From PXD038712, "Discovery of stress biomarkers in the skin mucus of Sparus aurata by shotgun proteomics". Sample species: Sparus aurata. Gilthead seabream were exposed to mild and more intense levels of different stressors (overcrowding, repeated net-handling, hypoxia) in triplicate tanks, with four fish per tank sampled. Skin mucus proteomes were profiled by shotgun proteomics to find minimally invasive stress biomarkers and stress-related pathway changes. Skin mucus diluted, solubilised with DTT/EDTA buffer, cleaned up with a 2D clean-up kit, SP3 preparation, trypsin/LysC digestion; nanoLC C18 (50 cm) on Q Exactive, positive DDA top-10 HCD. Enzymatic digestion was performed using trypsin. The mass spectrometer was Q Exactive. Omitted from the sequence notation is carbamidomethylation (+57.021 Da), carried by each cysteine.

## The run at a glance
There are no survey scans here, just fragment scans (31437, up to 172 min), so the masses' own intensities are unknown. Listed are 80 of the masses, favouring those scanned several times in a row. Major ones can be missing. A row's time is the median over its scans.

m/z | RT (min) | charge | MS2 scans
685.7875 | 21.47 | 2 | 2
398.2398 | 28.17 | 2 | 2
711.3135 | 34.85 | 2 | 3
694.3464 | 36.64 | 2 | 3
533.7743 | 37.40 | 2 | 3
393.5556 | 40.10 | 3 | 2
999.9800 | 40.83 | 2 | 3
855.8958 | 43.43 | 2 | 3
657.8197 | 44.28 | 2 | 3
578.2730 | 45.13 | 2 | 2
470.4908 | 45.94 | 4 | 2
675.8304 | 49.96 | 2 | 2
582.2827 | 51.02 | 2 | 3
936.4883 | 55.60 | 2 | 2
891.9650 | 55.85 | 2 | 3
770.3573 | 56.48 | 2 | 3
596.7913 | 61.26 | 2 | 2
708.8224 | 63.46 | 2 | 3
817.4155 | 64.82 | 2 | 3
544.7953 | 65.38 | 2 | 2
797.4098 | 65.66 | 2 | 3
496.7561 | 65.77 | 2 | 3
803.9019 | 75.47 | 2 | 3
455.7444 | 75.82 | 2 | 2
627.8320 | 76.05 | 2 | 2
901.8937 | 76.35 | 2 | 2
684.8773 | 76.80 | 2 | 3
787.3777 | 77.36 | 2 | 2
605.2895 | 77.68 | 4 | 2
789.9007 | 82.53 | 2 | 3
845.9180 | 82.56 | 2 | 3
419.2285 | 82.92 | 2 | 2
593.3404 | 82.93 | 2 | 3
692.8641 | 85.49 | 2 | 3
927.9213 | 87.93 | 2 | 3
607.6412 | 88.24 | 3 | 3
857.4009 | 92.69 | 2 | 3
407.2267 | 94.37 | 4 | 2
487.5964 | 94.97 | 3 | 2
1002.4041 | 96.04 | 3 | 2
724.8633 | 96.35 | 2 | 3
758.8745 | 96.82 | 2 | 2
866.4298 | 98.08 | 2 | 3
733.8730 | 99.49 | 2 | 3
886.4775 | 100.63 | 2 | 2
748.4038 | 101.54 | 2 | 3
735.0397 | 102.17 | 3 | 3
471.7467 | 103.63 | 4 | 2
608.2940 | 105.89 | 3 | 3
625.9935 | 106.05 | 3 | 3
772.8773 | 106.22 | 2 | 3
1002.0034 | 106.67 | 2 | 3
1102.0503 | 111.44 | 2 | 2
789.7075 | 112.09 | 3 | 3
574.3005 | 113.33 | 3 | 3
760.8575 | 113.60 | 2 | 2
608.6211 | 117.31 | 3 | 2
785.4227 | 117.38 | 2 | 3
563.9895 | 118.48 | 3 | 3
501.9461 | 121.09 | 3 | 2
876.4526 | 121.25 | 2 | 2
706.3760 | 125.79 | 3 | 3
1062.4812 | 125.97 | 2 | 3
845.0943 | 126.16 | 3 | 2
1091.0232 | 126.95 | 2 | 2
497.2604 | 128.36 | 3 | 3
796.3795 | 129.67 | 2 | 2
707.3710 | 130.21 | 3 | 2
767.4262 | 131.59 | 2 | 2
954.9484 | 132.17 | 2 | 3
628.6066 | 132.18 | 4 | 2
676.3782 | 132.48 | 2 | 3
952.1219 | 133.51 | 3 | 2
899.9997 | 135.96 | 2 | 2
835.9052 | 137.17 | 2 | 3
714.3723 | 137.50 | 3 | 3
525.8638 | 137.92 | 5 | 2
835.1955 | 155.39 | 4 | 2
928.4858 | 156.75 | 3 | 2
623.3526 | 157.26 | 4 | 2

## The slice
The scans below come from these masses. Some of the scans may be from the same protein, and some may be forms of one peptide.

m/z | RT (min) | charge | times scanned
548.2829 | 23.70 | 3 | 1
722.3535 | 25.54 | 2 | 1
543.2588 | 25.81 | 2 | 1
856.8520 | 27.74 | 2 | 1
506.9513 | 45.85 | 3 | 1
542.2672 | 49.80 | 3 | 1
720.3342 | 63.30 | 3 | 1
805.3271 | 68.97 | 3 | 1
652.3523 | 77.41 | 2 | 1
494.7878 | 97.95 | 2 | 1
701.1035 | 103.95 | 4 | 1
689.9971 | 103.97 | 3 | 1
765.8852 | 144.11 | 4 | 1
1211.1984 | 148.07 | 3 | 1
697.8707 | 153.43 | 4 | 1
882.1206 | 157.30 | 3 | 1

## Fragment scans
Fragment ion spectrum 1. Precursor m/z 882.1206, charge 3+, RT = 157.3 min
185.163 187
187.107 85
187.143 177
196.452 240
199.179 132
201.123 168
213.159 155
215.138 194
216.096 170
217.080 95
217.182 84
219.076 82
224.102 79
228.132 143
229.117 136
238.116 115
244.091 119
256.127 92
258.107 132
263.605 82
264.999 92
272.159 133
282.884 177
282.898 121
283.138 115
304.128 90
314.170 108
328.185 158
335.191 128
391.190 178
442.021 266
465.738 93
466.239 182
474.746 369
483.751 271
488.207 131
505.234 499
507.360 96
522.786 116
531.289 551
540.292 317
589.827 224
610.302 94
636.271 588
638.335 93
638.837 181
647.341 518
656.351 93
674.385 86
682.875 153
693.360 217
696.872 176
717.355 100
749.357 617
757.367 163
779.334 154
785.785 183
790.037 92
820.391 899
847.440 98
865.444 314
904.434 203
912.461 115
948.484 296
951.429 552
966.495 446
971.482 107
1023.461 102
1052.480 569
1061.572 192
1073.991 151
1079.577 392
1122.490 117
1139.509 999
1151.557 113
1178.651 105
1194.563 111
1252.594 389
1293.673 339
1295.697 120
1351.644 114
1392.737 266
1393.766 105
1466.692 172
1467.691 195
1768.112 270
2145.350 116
Putative peptide: GGTLHGGLTATLVDVISTMAIMNSER (confident)
From: Acyl-coenzyme A thioesterase 13 (ACOT13, A0A671U2R4)
Fragment assignments: 1139.509 [y10], 820.391 [y7], 749.357 [y6], 636.271 [y5], 1052.480 [y9], 951.429 [y8], 531.289 [b12-H2O^2], 647.341 [b14^2], 505.234 [y4], 966.495 [b11], 1079.577 [b12], 1252.594 [y11], 474.746 [b11-H2O^2], 1293.673 [b14], 540.292 [b12^2], 865.444 [b10], 948.484 [b20^2], 483.751 [b11^2], 1392.737 [b15], 589.827 [b13^2], 693.360 [b8], 1467.691 [y13 isotope], 215.138 [TL internal], 1061.572 [b12-H2O], 185.163 [LV-CO internal], 466.239 [b5], 391.190 [y3], 187.143 [TL-CO internal], 696.872 [b15^2], 1466.692 [y13], 216.096 [b3], 201.123 [IS internal], 328.185 [LVD internal], 213.159 [LV internal], 228.132 [GGL internal], 272.159 [GTL internal], 488.207 [y4-NH3], 1122.490 [y10-NH3], 314.170 [VDV internal], 1178.651 [b13], 847.440 [b10-H2O], 217.080 [SE internal], 638.335 [b14-H2O^2], 304.128 [TMA internal]

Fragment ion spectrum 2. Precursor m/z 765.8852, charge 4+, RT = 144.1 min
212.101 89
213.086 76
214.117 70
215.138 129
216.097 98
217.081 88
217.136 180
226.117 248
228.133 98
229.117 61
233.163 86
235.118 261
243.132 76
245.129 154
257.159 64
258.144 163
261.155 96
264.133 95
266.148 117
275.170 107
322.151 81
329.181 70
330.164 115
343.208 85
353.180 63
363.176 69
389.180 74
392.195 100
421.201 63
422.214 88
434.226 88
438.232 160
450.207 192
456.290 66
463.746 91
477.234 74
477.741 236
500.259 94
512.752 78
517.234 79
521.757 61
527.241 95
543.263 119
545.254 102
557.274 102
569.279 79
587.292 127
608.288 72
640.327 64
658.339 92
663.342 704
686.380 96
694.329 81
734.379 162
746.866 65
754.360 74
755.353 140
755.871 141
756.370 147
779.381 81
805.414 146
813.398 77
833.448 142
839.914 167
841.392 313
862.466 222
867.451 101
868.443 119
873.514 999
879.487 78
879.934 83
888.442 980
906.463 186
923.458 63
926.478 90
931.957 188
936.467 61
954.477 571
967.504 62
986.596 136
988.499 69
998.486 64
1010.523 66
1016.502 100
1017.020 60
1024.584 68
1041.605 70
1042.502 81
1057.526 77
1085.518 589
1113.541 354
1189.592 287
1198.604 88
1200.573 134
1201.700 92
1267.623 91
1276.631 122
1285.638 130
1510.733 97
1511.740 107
Putative peptide: SPQHPFFLMLSPPAPHSPWTAAPQYQK (confident)
From: N-acetylglucosamine-6-sulfatase (gnsb, A0A671YUG8)
Fragment assignments: 888.442 [y16^2], 663.342 [y5], 1085.518 [b9], 954.477 [b8], 841.392 [b7], 1189.592 [y10], 235.118 [HP internal], 226.117 [PQ internal], 477.741 [b8^2], 450.207 [b4], 931.957 [y17^2], 906.463 [y8], 839.914 [y15^2], 258.144 [y2-NH3], 734.379 [y6], 438.232 [y3], 245.129 [PF internal], 756.370 [y13^2 isotope], 805.414 [y7], 755.871 [y13^2], 1285.638 [b11], 587.292 [PPAPHS internal], 1276.631 [y11], 543.263 [b9^2], 266.148 [PPA internal], 275.170 [y2], 1511.740 [y13 isotope], 392.195 [PFF internal], 1510.733 [y13], 500.259 [PPAPH internal], 1267.623 [b11-H2O], 926.478 [a8], 1198.604 [b10], 422.214 [a4], 879.934 [y16-NH3^2], 694.329 [b6], 322.151 [PHS internal], 517.234 [PQYQ internal], 813.398 [a7], 1057.526 [a9], 389.180 [PQY internal], 754.360 [PQHPFF internal], 363.176 [PQH internal], 988.499 [y18^2], 746.866 [y13-H2O^2], 257.159 [y2-H2O], 353.180 [SPPA internal], 421.201 [b7^2], 936.467 [b17^2]

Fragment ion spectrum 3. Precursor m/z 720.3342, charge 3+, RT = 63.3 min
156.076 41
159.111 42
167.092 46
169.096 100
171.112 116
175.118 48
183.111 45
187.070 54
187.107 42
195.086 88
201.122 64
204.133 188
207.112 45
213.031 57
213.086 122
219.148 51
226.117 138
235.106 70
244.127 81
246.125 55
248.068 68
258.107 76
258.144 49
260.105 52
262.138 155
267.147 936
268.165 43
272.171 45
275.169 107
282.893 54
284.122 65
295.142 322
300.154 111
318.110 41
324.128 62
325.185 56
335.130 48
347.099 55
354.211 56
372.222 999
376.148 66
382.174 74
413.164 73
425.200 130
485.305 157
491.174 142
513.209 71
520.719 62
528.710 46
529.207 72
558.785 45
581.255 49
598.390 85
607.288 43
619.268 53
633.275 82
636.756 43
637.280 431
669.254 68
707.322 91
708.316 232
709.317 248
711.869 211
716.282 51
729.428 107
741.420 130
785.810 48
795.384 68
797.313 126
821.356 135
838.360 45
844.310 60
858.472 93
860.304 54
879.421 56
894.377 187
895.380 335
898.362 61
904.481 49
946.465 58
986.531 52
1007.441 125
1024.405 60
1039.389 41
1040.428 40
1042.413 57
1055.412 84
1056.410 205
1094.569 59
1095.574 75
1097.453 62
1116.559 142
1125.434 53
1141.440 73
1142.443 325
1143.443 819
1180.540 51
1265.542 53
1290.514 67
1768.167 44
Putative peptide: GHESSNGQTGSMQEMIIPAGK (confident)
From: KH-type splicing regulatory protein (KHSRP, A0A671TKQ4)
Fragment assignments: 372.222 [y4], 204.133 [y2], 894.377 [b17^2], 485.305 [y5], 226.117 [PAG internal], 797.313 [b8], 729.428 [y7], 275.169 [y3], 858.472 [y8], 195.086 [b2], 598.390 [y6], 669.254 [b7], 324.128 [b3], 898.362 [b9], 1024.405 [b11-H2O], 1042.413 [b11], 354.211 [y4-H2O], 986.531 [y9], 258.144 [y3-NH3], 335.130 [b7^2], 167.092 [a2], 187.107 [y2-NH3]

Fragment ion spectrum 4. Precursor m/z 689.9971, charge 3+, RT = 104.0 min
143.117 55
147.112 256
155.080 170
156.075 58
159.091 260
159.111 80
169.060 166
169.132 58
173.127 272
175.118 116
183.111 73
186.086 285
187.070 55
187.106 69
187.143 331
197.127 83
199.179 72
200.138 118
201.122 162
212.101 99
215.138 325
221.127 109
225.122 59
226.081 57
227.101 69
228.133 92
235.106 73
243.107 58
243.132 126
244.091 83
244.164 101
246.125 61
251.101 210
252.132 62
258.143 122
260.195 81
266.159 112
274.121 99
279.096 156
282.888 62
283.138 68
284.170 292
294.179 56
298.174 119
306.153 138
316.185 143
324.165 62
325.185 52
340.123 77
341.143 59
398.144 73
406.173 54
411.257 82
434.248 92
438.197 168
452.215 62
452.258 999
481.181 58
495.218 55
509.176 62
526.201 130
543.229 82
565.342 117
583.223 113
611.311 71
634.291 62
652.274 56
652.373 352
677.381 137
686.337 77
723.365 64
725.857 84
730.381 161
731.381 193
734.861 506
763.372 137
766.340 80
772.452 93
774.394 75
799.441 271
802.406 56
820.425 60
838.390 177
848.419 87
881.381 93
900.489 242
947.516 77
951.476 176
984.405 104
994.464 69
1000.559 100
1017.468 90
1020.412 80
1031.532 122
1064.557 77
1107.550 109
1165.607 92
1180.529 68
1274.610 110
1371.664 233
Putative peptide: GQGNWGPPGGEMTFSIPAHK (confident)
From: KH-type splicing regulatory protein (KHSRP, A0A671TKQ4)
Fragment assignments: 452.258 [y4], 734.861 [y14^2], 652.373 [y6], 284.170 [y2], 186.086 [b2], 799.441 [y7], 159.091 [W immonium], 147.112 [y1], 900.489 [y8], 1371.664 [y13], 438.197 [PPGGE internal], 169.060 [b2-NH3], 306.153 [PAH internal], 763.372 [y15^2], 526.201 [b5-NH3], 1031.532 [y9], 298.174 [SIP internal], 565.342 [y5], 583.223 [b6-NH3], 266.159 [y2-H2O], 1274.610 [y12], 212.101 [PGG internal], 434.248 [y4-H2O], 725.857 [y14-H2O^2], 244.091 [GGE internal], 543.229 [b5], 1020.412 [b11-NH3], 686.337 [y13^2], 340.123 [b4-NH3], 252.132 [GPP internal], 341.143 [PGGE internal], 243.107 [b3], 226.081 [b3-NH3]

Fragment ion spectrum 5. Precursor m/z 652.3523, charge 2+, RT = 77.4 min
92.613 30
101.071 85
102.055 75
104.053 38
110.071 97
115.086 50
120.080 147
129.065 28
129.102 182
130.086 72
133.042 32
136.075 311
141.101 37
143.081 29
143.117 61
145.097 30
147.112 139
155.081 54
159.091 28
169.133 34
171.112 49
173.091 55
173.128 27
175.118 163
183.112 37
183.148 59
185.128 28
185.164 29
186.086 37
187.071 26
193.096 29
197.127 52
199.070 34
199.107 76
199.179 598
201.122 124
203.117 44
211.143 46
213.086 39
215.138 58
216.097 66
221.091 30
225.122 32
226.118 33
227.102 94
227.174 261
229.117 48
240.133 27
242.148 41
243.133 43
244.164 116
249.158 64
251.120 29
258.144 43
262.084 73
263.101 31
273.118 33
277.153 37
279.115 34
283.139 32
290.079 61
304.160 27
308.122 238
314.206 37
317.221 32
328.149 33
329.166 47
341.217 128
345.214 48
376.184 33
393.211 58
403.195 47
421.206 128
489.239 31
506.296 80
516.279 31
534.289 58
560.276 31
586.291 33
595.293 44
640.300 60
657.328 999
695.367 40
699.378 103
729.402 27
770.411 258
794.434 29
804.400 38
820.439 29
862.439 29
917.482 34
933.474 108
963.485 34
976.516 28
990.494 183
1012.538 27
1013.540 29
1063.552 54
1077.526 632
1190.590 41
Putative peptide: LLSGYLPANAER (confident)
From: TBC1 domain family, member 22a (TBC1D22A, A0A671TTG7)
Fragment assignments: 657.328 [y6], 1077.526 [y10], 199.179 [a2], 136.075 [Y immonium], 227.174 [b2], 770.411 [y7], 308.122 [SGY internal], 990.494 [y9], 175.118 [y1], 421.206 [LSGY internal], 201.122 [LS internal], 933.474 [y8], 506.296 [a5], 102.055 [E immonium], 249.158 [YL-CO internal], 640.300 [y6-NH3], 183.148 [LP-CO internal], 534.289 [b5], 329.166 [y6^2], 211.143 [LP internal], 258.144 [LSG internal], 186.086 [AN internal], 183.112 [LS-H2O internal], 277.153 [YL internal], 314.206 [b3], 283.139 [PAN internal], 516.279 [b5-H2O], 560.276 [y5], 489.239 [y4], 221.091 [GY internal], 193.096 [GY-CO internal], 173.128 [LS-CO internal], 304.160 [y2], 240.133 [LSG-H2O internal]

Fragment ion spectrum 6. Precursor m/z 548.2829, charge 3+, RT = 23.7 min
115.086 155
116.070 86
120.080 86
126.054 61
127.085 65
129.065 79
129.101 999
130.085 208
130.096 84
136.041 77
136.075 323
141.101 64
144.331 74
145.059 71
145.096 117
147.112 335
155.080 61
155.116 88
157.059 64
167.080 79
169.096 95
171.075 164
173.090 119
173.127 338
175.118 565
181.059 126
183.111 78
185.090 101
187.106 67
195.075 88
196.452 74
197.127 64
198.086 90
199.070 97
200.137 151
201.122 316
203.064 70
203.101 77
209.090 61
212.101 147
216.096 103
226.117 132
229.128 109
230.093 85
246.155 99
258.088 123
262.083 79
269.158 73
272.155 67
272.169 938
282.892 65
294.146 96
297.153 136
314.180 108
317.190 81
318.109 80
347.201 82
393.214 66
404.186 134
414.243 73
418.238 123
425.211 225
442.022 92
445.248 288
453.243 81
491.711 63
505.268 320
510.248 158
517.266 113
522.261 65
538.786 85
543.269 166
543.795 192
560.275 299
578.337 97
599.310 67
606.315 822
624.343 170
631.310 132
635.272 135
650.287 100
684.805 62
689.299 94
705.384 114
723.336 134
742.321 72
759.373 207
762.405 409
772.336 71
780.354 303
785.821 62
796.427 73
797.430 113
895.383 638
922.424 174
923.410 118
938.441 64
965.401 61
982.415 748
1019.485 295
Putative peptide: AKPAGAQPCGVTSATAR (confident)
From: Nuclear pore complex protein Nup153 (ptdss1b, A0A671U210)
Fragment assignments: 606.315 [y6], 175.118 [y1], 762.405 [y8], 505.268 [y5], 1019.485 [y10], 425.211 [PAGAQ internal], 624.343 [b7], 510.248 [y10^2], 200.137 [b2], 297.153 [AQP internal], 226.117 [PAG internal], 418.238 [y4], 705.384 [y7], 229.128 [y2-NH3], 246.155 [y2], 347.201 [y3], 183.111 [b2-NH3], 522.261 [PAGAQP internal], 938.441 [b10]
Looks chimeric with: ISDGYDQAAR (2+, m/z 548.26): 201.122 [b2], 317.190 [y3], 445.248 [y4], 560.275 [y5], 723.336 [y6], 780.354 [y7], 895.383 [y8], 982.415 [y9]

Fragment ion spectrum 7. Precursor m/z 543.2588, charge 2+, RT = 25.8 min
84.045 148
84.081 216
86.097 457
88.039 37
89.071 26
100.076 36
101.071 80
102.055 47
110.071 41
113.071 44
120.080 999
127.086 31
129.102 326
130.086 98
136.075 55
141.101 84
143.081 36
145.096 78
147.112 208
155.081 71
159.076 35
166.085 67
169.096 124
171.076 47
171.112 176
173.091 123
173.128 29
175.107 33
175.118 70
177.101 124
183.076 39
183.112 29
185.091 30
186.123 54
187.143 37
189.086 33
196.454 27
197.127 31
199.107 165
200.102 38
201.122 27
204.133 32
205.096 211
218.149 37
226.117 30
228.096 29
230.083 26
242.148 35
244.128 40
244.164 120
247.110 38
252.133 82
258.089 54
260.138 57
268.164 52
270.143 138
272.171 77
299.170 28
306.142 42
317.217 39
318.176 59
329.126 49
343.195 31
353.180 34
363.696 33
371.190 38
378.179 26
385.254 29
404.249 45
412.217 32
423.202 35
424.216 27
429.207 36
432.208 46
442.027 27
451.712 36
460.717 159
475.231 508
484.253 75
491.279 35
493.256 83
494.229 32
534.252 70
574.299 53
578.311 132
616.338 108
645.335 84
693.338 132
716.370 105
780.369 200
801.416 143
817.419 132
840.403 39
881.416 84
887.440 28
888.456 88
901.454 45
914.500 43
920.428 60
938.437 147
Putative peptide: FGTSDSSSGIK (confident)
From: Nuclear pore complex protein Nup153 (ptdss1b, A0A671U210)
Fragment assignments: 120.080 [F immonium], 86.097 [L/I immonium], 129.102 [y1-H2O], 84.081 [K-NH3 immonium], 205.096 [b2], 147.112 [y1], 780.369 [y8], 460.717 [y10-H2O^2], 938.437 [y10], 578.311 [y6], 693.338 [y7], 177.101 [a2], 130.086 [y1-NH3], 881.416 [y9], 534.252 [precursor-H2O^2], 920.428 [y10-H2O], 432.208 [y9-H2O^2], 404.249 [y4], 306.142 [b3], 317.217 [y3], 88.039 [D immonium], 491.279 [y5]
Looks chimeric with: TPATAAVPCAK (2+, m/z 543.78): 199.107 [b2], 218.149 [y2], 270.143 [b3], 371.190 [b4], 378.179 [y3], 475.231 [y4], 574.299 [y5], 645.335 [y6], 716.370 [y7], 817.419 [y8], 888.456 [y9]

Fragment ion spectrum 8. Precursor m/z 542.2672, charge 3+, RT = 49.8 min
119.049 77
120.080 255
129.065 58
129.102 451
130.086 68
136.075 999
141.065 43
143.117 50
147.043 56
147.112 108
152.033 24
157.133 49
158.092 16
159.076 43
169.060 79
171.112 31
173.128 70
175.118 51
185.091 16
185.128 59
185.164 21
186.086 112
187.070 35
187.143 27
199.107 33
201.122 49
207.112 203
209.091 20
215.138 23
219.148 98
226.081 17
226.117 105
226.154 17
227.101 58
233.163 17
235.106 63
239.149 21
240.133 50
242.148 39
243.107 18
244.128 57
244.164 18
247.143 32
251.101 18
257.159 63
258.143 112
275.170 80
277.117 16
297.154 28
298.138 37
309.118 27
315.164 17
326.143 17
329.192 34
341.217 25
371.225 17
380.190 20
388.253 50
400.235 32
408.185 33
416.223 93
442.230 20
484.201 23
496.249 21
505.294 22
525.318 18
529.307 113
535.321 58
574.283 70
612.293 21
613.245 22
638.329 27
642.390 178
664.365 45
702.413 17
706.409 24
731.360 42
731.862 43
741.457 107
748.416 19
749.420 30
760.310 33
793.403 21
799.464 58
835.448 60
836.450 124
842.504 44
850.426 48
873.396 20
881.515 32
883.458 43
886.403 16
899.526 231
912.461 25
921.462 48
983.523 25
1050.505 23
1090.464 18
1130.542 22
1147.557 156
Putative peptide: YADKPEAGEEFIQK (confident)
From: 3-hydroxyacyl-CoA dehydrogenase (HADH, A0A671WSK9)
Fragment assignments: 136.075 [Y immonium], 129.102 [y1-H2O], 120.080 [F immonium], 207.112 [a2], 1147.557 [y10], 258.143 [y2-NH3], 147.112 [y1], 275.170 [y2], 574.283 [y10^2], 130.086 [y1-NH3], 235.106 [b2], 257.159 [y2-H2O], 535.321 [y4], 388.253 [y3], 921.462 [y8], 850.426 [y7], 664.365 [y5], 731.862 [y13^2 isotope], 731.360 [y13^2], 298.138 [PEA internal], 638.329 [y11^2], 484.201 [PEAGE internal], 1050.505 [y9], 613.245 [PEAGEE internal], 793.403 [y6], 1090.464 [b10], 315.164 [ADK internal], 371.225 [y3-NH3]

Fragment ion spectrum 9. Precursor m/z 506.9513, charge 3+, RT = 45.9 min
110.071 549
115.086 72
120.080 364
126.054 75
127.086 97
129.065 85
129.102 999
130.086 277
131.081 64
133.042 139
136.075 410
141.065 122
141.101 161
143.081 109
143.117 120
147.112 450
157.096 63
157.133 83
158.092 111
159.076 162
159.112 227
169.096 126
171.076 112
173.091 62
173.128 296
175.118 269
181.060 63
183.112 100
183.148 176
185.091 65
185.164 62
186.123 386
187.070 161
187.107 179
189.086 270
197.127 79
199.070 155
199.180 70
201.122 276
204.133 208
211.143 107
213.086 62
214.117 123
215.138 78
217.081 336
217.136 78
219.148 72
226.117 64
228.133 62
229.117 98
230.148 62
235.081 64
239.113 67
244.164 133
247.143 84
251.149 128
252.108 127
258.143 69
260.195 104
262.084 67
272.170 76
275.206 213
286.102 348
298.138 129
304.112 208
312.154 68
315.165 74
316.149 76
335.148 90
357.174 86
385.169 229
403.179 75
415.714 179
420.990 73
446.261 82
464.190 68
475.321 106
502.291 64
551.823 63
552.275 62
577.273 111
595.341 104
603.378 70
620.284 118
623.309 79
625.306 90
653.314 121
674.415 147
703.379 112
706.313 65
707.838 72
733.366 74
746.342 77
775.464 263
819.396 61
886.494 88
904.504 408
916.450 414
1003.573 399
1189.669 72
Putative peptide: ISESVVETAQSIKK (confident)
From: Synapse-associated protein 1 (SYAP1, A0A671TFG9)
Fragment assignments: 129.102 [y1-H2O], 147.112 [y1], 916.450 [b9], 904.504 [y8], 1003.573 [y9], 286.102 [SES-H2O internal], 173.128 [a2], 130.086 [y1-NH3], 201.122 [b2], 775.464 [y7], 275.206 [y2], 304.112 [SES internal], 674.415 [y6], 298.138 [ESV-H2O internal], 703.379 [y13^2], 475.321 [y4], 595.341 [y11^2], 183.112 [b2-H2O], 886.494 [y8-H2O], 316.149 [ESV internal], 403.179 [SESV internal], 1189.669 [y11], 603.378 [y5], 312.154 [b3-H2O], 502.291 [y9^2], 551.823 [y10^2]

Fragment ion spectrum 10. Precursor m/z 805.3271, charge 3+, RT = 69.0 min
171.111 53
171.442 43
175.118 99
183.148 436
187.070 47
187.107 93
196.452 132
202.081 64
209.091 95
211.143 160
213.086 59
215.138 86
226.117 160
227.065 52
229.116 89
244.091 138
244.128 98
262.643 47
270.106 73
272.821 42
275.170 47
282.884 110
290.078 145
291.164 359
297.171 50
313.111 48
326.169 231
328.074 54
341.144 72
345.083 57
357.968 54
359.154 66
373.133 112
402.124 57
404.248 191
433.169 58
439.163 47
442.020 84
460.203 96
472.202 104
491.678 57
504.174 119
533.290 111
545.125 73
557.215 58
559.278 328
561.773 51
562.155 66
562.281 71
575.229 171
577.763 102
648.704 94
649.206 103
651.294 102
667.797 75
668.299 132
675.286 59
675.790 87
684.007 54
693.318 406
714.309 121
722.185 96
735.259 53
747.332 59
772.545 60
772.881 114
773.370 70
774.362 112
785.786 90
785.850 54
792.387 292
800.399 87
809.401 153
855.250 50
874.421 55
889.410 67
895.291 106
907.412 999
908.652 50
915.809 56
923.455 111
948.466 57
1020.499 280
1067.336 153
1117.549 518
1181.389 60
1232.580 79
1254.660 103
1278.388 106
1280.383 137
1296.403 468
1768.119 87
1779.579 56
Putative peptide: DKDTDCCGDNDPIDVCEIGSK selected as M+1 (probable)
From: inorganic diphosphatase (PPA1, A0A671XX14)
Fragment assignments: 907.412 [y8], 1117.549 [y10], 1296.403 [b11], 183.148 [PI-CO internal], 693.318 [y6], 291.164 [y3], 559.278 [y10^2], 792.387 [y7], 1020.499 [y9], 326.169 [DPI internal], 404.248 [y4], 575.229 [b5], 211.143 [PI internal], 226.117 [b2-H2O], 1067.336 [b9], 290.078 [CE internal], 714.309 [PIDVCE internal], 504.174 [DVCE internal], 533.290 [y5], 1278.388 [b11-H2O], 895.291 [b7], 649.206 [b11^2 isotope], 244.128 [b2], 460.203 [b4], 648.704 [b11^2], 229.116 [ID internal], 1232.580 [y11], 341.144 [b3-H2O], 889.410 [y8-H2O], 359.154 [b3], 1181.389 [b10], 213.086 [DP internal], 557.215 [b5-H2O], 402.124 [GDND internal], 171.111 [IG internal], 735.259 [b6]

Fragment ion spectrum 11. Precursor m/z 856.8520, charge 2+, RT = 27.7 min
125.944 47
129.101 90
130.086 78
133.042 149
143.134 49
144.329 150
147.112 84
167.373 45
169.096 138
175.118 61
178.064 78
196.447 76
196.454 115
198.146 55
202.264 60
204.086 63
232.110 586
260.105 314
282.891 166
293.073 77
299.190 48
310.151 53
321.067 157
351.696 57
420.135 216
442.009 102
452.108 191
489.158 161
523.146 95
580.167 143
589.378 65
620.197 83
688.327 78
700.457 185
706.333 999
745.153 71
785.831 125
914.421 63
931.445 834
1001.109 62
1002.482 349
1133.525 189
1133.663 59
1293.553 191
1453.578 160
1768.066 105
Putative peptide: CVCCMAPQPNSSSSK (probable)
From: Nuclear pore complex protein Nup153 (ptdss1b, A0A671U210)
Fragment assignments: 706.333 [y7], 931.445 [y9], 232.110 [a2], 1002.482 [y10], 260.105 [b2], 420.135 [b3], 452.108 [CCM internal], 1293.553 [y12], 1133.525 [y11], 1453.578 [y13], 321.067 [CC internal], 133.042 [a1], 580.167 [b4], 169.096 [AP internal], 523.146 [CCMA internal], 129.101 [y1-H2O], 147.112 [y1], 130.086 [y1-NH3], 688.327 [y7-H2O], 293.073 [CC-CO internal], 914.421 [y9-NH3]

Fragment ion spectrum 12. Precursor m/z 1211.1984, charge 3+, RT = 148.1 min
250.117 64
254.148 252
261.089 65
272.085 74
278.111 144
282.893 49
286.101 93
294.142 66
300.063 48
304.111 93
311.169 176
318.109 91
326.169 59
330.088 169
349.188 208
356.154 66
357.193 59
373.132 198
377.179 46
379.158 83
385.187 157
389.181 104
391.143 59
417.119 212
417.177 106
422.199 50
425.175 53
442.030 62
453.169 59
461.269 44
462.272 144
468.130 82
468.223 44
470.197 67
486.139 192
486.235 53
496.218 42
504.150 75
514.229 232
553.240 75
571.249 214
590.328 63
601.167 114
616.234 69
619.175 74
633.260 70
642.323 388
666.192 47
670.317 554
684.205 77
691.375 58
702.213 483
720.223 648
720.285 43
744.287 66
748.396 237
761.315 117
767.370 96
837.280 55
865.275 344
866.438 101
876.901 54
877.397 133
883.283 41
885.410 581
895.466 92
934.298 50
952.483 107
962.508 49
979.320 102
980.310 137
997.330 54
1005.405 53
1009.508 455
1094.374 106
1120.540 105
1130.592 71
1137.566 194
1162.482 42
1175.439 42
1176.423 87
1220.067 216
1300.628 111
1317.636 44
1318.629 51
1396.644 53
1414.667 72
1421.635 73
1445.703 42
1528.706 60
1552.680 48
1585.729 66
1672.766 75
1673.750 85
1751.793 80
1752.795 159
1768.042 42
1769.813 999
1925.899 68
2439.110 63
Putative peptide: none found

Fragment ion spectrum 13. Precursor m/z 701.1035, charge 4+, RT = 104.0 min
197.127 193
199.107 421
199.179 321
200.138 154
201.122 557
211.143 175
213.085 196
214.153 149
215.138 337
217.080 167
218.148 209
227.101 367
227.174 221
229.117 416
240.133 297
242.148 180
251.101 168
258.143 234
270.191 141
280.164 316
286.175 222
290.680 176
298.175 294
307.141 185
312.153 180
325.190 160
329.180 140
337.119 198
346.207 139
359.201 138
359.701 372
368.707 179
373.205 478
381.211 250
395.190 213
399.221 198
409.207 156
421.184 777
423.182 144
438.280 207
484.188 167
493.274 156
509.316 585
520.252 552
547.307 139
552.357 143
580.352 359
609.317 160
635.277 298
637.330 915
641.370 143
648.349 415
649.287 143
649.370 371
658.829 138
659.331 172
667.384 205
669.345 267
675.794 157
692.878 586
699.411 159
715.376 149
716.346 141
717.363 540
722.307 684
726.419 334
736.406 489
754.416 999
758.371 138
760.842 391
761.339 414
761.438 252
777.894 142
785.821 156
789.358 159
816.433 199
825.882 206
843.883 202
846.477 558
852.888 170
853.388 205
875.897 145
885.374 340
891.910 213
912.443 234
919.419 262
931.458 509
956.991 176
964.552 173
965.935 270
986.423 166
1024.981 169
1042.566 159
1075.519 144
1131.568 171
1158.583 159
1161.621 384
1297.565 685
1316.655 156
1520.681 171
Putative peptide: RIPAAASSPLSTSMDGTNLDVSHFQAK (confident)
From: Nuclear pore complex protein Nup153 (ptdss1b, A0A671U210)
Fragment assignments: 754.416 [b8], 509.316 [b5], 201.122 [y2-NH3], 717.363 [y6], 931.458 [y8], 736.406 [b8-H2O], 649.370 [b7-H2O], 580.352 [b6], 726.419 [a8], 280.164 [SPL-H2O internal], 240.133 [PAA internal], 298.175 [SPL internal], 919.419 [y17^2], 218.148 [y2], 438.280 [b4], 667.384 [b7], 816.433 [y7], 399.221 [PLST internal], 368.707 [b8-H2O^2], 290.680 [b6^2], 964.552 [b10], 659.331 [y12^2 isotope], 325.190 [b7-H2O^2], 1158.583 [y10], 1316.655 [y12], 493.274 [y4], 200.138 [y2-H2O], 875.897 [y16^2], 552.357 [a6], 270.191 [b2], 716.346 [y13^2], 329.180 [y3-NH3], 346.207 [y3], 658.829 [y12^2]
Looks chimeric with: IDPTVTMMQVEEKPDVTYSDVGGCK (4+, m/z 700.58): 229.117 [b2], 307.141 [y2], 421.184 [y4], 520.252 [y5], 635.277 [y6], 722.307 [y7], 758.371 [b7], 885.374 [y8], 986.423 [y9], 1297.565 [y12]

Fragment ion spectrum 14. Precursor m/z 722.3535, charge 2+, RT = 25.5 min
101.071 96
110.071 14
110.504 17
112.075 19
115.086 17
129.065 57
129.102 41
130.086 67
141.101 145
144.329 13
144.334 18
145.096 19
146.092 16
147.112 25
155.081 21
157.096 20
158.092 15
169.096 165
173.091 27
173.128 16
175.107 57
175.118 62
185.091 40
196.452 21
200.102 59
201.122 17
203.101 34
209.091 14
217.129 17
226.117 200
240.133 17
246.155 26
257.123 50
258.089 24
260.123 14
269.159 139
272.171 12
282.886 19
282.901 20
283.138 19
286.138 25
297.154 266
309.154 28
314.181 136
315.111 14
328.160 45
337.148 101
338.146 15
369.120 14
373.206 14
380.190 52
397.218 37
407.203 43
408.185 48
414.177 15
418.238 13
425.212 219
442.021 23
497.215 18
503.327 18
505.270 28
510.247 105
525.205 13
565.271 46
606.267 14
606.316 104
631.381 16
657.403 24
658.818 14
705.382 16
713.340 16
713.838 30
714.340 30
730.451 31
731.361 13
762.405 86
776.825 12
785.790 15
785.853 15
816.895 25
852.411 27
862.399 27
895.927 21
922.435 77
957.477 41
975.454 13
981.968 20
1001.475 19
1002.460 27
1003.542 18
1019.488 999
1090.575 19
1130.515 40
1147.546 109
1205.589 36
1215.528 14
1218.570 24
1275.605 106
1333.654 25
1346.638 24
Compared with scan 6, the neutral mass is about 199.13 Da lighter. Recurring here: scan 6's y2, y4, y5, y6, y7, y8, y10 and y10^2. Moved by the same mass: scan 6's b7 to 425.212 (b5 here).
Putative peptide: PAGAQPCGVTSATAR (confident)
From: Nuclear pore complex protein Nup153 (ptdss1b, A0A671U210)
Fragment assignments: 1019.488 [y10], 297.154 [b4], 425.212 [b5], 226.117 [b3], 169.096 [b2], 141.101 [a2], 269.159 [a4], 1147.546 [y11], 1275.605 [y13], 510.247 [y10^2], 606.316 [y6], 101.071 [Q immonium], 762.405 [y8], 922.435 [y9], 175.118 [y1], 200.102 [AQ internal], 129.065 [AG internal], 257.123 [GAQ internal], 408.185 [b5-NH3], 565.271 [y11-H2O^2], 328.160 [AGAQ internal], 407.203 [b5-H2O], 129.102 [GV-CO internal], 1130.515 [y11-NH3], 397.218 [a5], 714.340 [precursor-NH3^2 isotope], 713.838 [precursor-NH3^2], 505.270 [y5], 173.091 [AT internal], 1002.460 [y10-NH3], 246.155 [y2], 1346.638 [y14], 258.089 [PC internal], 155.081 [AT-H2O internal], 157.096 [GV internal], 1001.475 [y10-H2O], 145.096 [AT-CO internal], 201.122 [VT internal], 713.340 [precursor-H2O^2], 705.382 [y7], 173.128 [VT-CO internal], 158.092 [y1-NH3], 414.177 [PCGV internal], 315.111 [PCG internal], 260.123 [TSA internal], 418.238 [y4]

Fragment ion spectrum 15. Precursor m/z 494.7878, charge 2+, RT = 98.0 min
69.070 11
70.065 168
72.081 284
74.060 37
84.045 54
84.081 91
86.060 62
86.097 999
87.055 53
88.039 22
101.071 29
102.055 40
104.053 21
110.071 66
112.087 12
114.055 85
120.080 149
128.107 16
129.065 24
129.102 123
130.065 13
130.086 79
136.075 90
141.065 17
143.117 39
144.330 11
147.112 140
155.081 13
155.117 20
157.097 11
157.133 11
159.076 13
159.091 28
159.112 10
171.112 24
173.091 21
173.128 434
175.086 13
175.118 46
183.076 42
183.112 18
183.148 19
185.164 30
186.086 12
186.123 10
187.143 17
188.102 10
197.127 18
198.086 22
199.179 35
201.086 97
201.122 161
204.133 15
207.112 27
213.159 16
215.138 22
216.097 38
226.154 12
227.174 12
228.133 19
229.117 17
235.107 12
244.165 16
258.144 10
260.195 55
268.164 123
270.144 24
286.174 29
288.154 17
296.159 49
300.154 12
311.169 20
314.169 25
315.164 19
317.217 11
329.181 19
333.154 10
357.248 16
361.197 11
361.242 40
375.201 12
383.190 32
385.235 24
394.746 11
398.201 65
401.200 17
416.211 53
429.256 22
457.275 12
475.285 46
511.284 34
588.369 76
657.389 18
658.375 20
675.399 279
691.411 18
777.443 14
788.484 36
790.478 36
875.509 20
Putative peptide: (ac)-ASLSLNTIK (confident)
From: Acyl-coenzyme A thioesterase 13 (ACOT13, A0A671U2R4)
Fragment assignments: 86.097 [L/I immonium], 173.128 [SL-CO internal], 675.399 [y6], 201.122 [SL internal], 147.112 [y1], 129.102 [y1-H2O], 201.086 [b2], 84.081 [K-NH3 immonium], 114.055 [b1], 130.086 [y1-NH3], 588.369 [y5], 86.060 [a1], 260.195 [y2], 416.211 [SLNT internal], 87.055 [N immonium], 296.159 [b3-H2O], 475.285 [y4], 183.076 [b2-H2O], 361.242 [y3], 216.097 [NT internal], 74.060 [T immonium], 788.484 [y7], 383.190 [b4-H2O], 286.174 [a3], 314.169 [b3], 270.144 [SLS-H2O internal], 198.086 [NT-H2O internal], 429.256 [y8-H2O^2], 215.138 [TI internal], 173.091 [a2], 875.509 [y8], 658.375 [y6-NH3], 311.169 [LNT-H2O internal], 228.133 [LN internal], 329.181 [LNT internal], 315.164 [SLN internal], 197.127 [TI-H2O internal], 183.112 [SL-H2O internal], 657.389 [y6-H2O], 187.143 [TI-CO internal], 288.154 [SLS internal], 401.200 [b4], 457.275 [y4-H2O], 394.746 [y7^2], 188.102 [NT-CO internal]

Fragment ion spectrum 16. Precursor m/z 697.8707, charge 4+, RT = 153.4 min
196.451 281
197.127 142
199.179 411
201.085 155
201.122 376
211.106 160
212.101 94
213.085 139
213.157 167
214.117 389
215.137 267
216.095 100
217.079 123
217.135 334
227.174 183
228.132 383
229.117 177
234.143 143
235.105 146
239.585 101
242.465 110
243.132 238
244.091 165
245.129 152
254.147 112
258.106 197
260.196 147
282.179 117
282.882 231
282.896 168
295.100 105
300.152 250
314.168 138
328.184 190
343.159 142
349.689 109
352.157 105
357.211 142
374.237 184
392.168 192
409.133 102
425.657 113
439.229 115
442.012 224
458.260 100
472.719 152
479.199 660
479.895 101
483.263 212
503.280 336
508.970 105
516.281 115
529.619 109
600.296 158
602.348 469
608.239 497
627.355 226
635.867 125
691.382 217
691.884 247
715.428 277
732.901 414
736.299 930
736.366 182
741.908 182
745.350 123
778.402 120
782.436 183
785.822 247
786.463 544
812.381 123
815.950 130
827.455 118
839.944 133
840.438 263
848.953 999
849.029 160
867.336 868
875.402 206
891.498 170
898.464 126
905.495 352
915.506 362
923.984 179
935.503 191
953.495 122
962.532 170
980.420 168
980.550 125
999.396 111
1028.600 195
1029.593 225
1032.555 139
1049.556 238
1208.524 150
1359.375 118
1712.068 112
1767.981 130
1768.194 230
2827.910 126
Putative peptide: NVSTSTDAVSVVQGSDLVIEAIVENLK selected as M+1 (probable)
From: 3-hydroxyacyl-CoA dehydrogenase (HADH, A0A671WSK9)
Fragment assignments: 786.463 [y7], 602.348 [y5], 214.117 [b2], 915.506 [y8], 503.280 [y4], 715.428 [y6], 875.402 [b9], 1028.600 [y9], 374.237 [y3], 741.908 [y14-NH3^2], 260.196 [y2], 357.211 [y3-NH3], 458.260 [y8^2]

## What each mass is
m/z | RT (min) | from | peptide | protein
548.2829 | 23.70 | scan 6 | AKPAGAQPCGVTSATAR | ptdss1b
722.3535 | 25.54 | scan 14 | PAGAQPCGVTSATAR | ptdss1b
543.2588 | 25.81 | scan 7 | FGTSDSSSGIK | ptdss1b
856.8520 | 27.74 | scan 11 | CVCCMAPQPNSSSSK | ptdss1b
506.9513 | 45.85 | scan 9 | ISESVVETAQSIKK | SYAP1
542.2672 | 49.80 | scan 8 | YADKPEAGEEFIQK | HADH
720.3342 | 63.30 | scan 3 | GHESSNGQTGSMQEMIIPAGK | KHSRP
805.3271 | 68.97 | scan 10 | DKDTDCCGDNDPIDVCEIGSK selected as M+1 | PPA1
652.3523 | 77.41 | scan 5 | LLSGYLPANAER | TBC1D22A
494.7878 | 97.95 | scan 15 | (ac)-ASLSLNTIK | ACOT13
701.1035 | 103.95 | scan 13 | RIPAAASSPLSTSMDGTNLDVSHFQAK | ptdss1b
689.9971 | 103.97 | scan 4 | GQGNWGPPGGEMTFSIPAHK | KHSRP
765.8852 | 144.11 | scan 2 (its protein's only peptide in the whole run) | SPQHPFFLMLSPPAPHSPWTAAPQYQK | gnsb (rests on one peptide)
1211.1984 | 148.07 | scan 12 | not assigned | -
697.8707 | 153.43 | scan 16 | NVSTSTDAVSVVQGSDLVIEAIVENLK selected as M+1 | HADH
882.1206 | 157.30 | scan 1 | GGTLHGGLTATLVDVISTMAIMNSER | ACOT13

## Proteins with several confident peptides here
- Scans 1 and 15: 2 peptides of Acyl-coenzyme A thioesterase 13 (ACOT13, A0A671U2R4). These scans cover residues 2-10 and 53-78 of its 142 residues.
- Scans 3 and 4: 2 peptides of KH-type splicing regulatory protein (KHSRP, A0A671TKQ4). These scans cover residues 153-173 and 364-383 of its 534 residues.
- Scans 6, 7, 11, 13 and 14: 5 peptides of Nuclear pore complex protein Nup153 (ptdss1b, A0A671U210). These scans cover residues 307-323, 341-367, 702-716 and 944-954 of its 1557 residues.
- Scans 8 and 16: 2 peptides of 3-hydroxyacyl-CoA dehydrogenase (HADH, A0A671WSK9). These scans cover residues 77-90 and 94-120 of its 313 residues.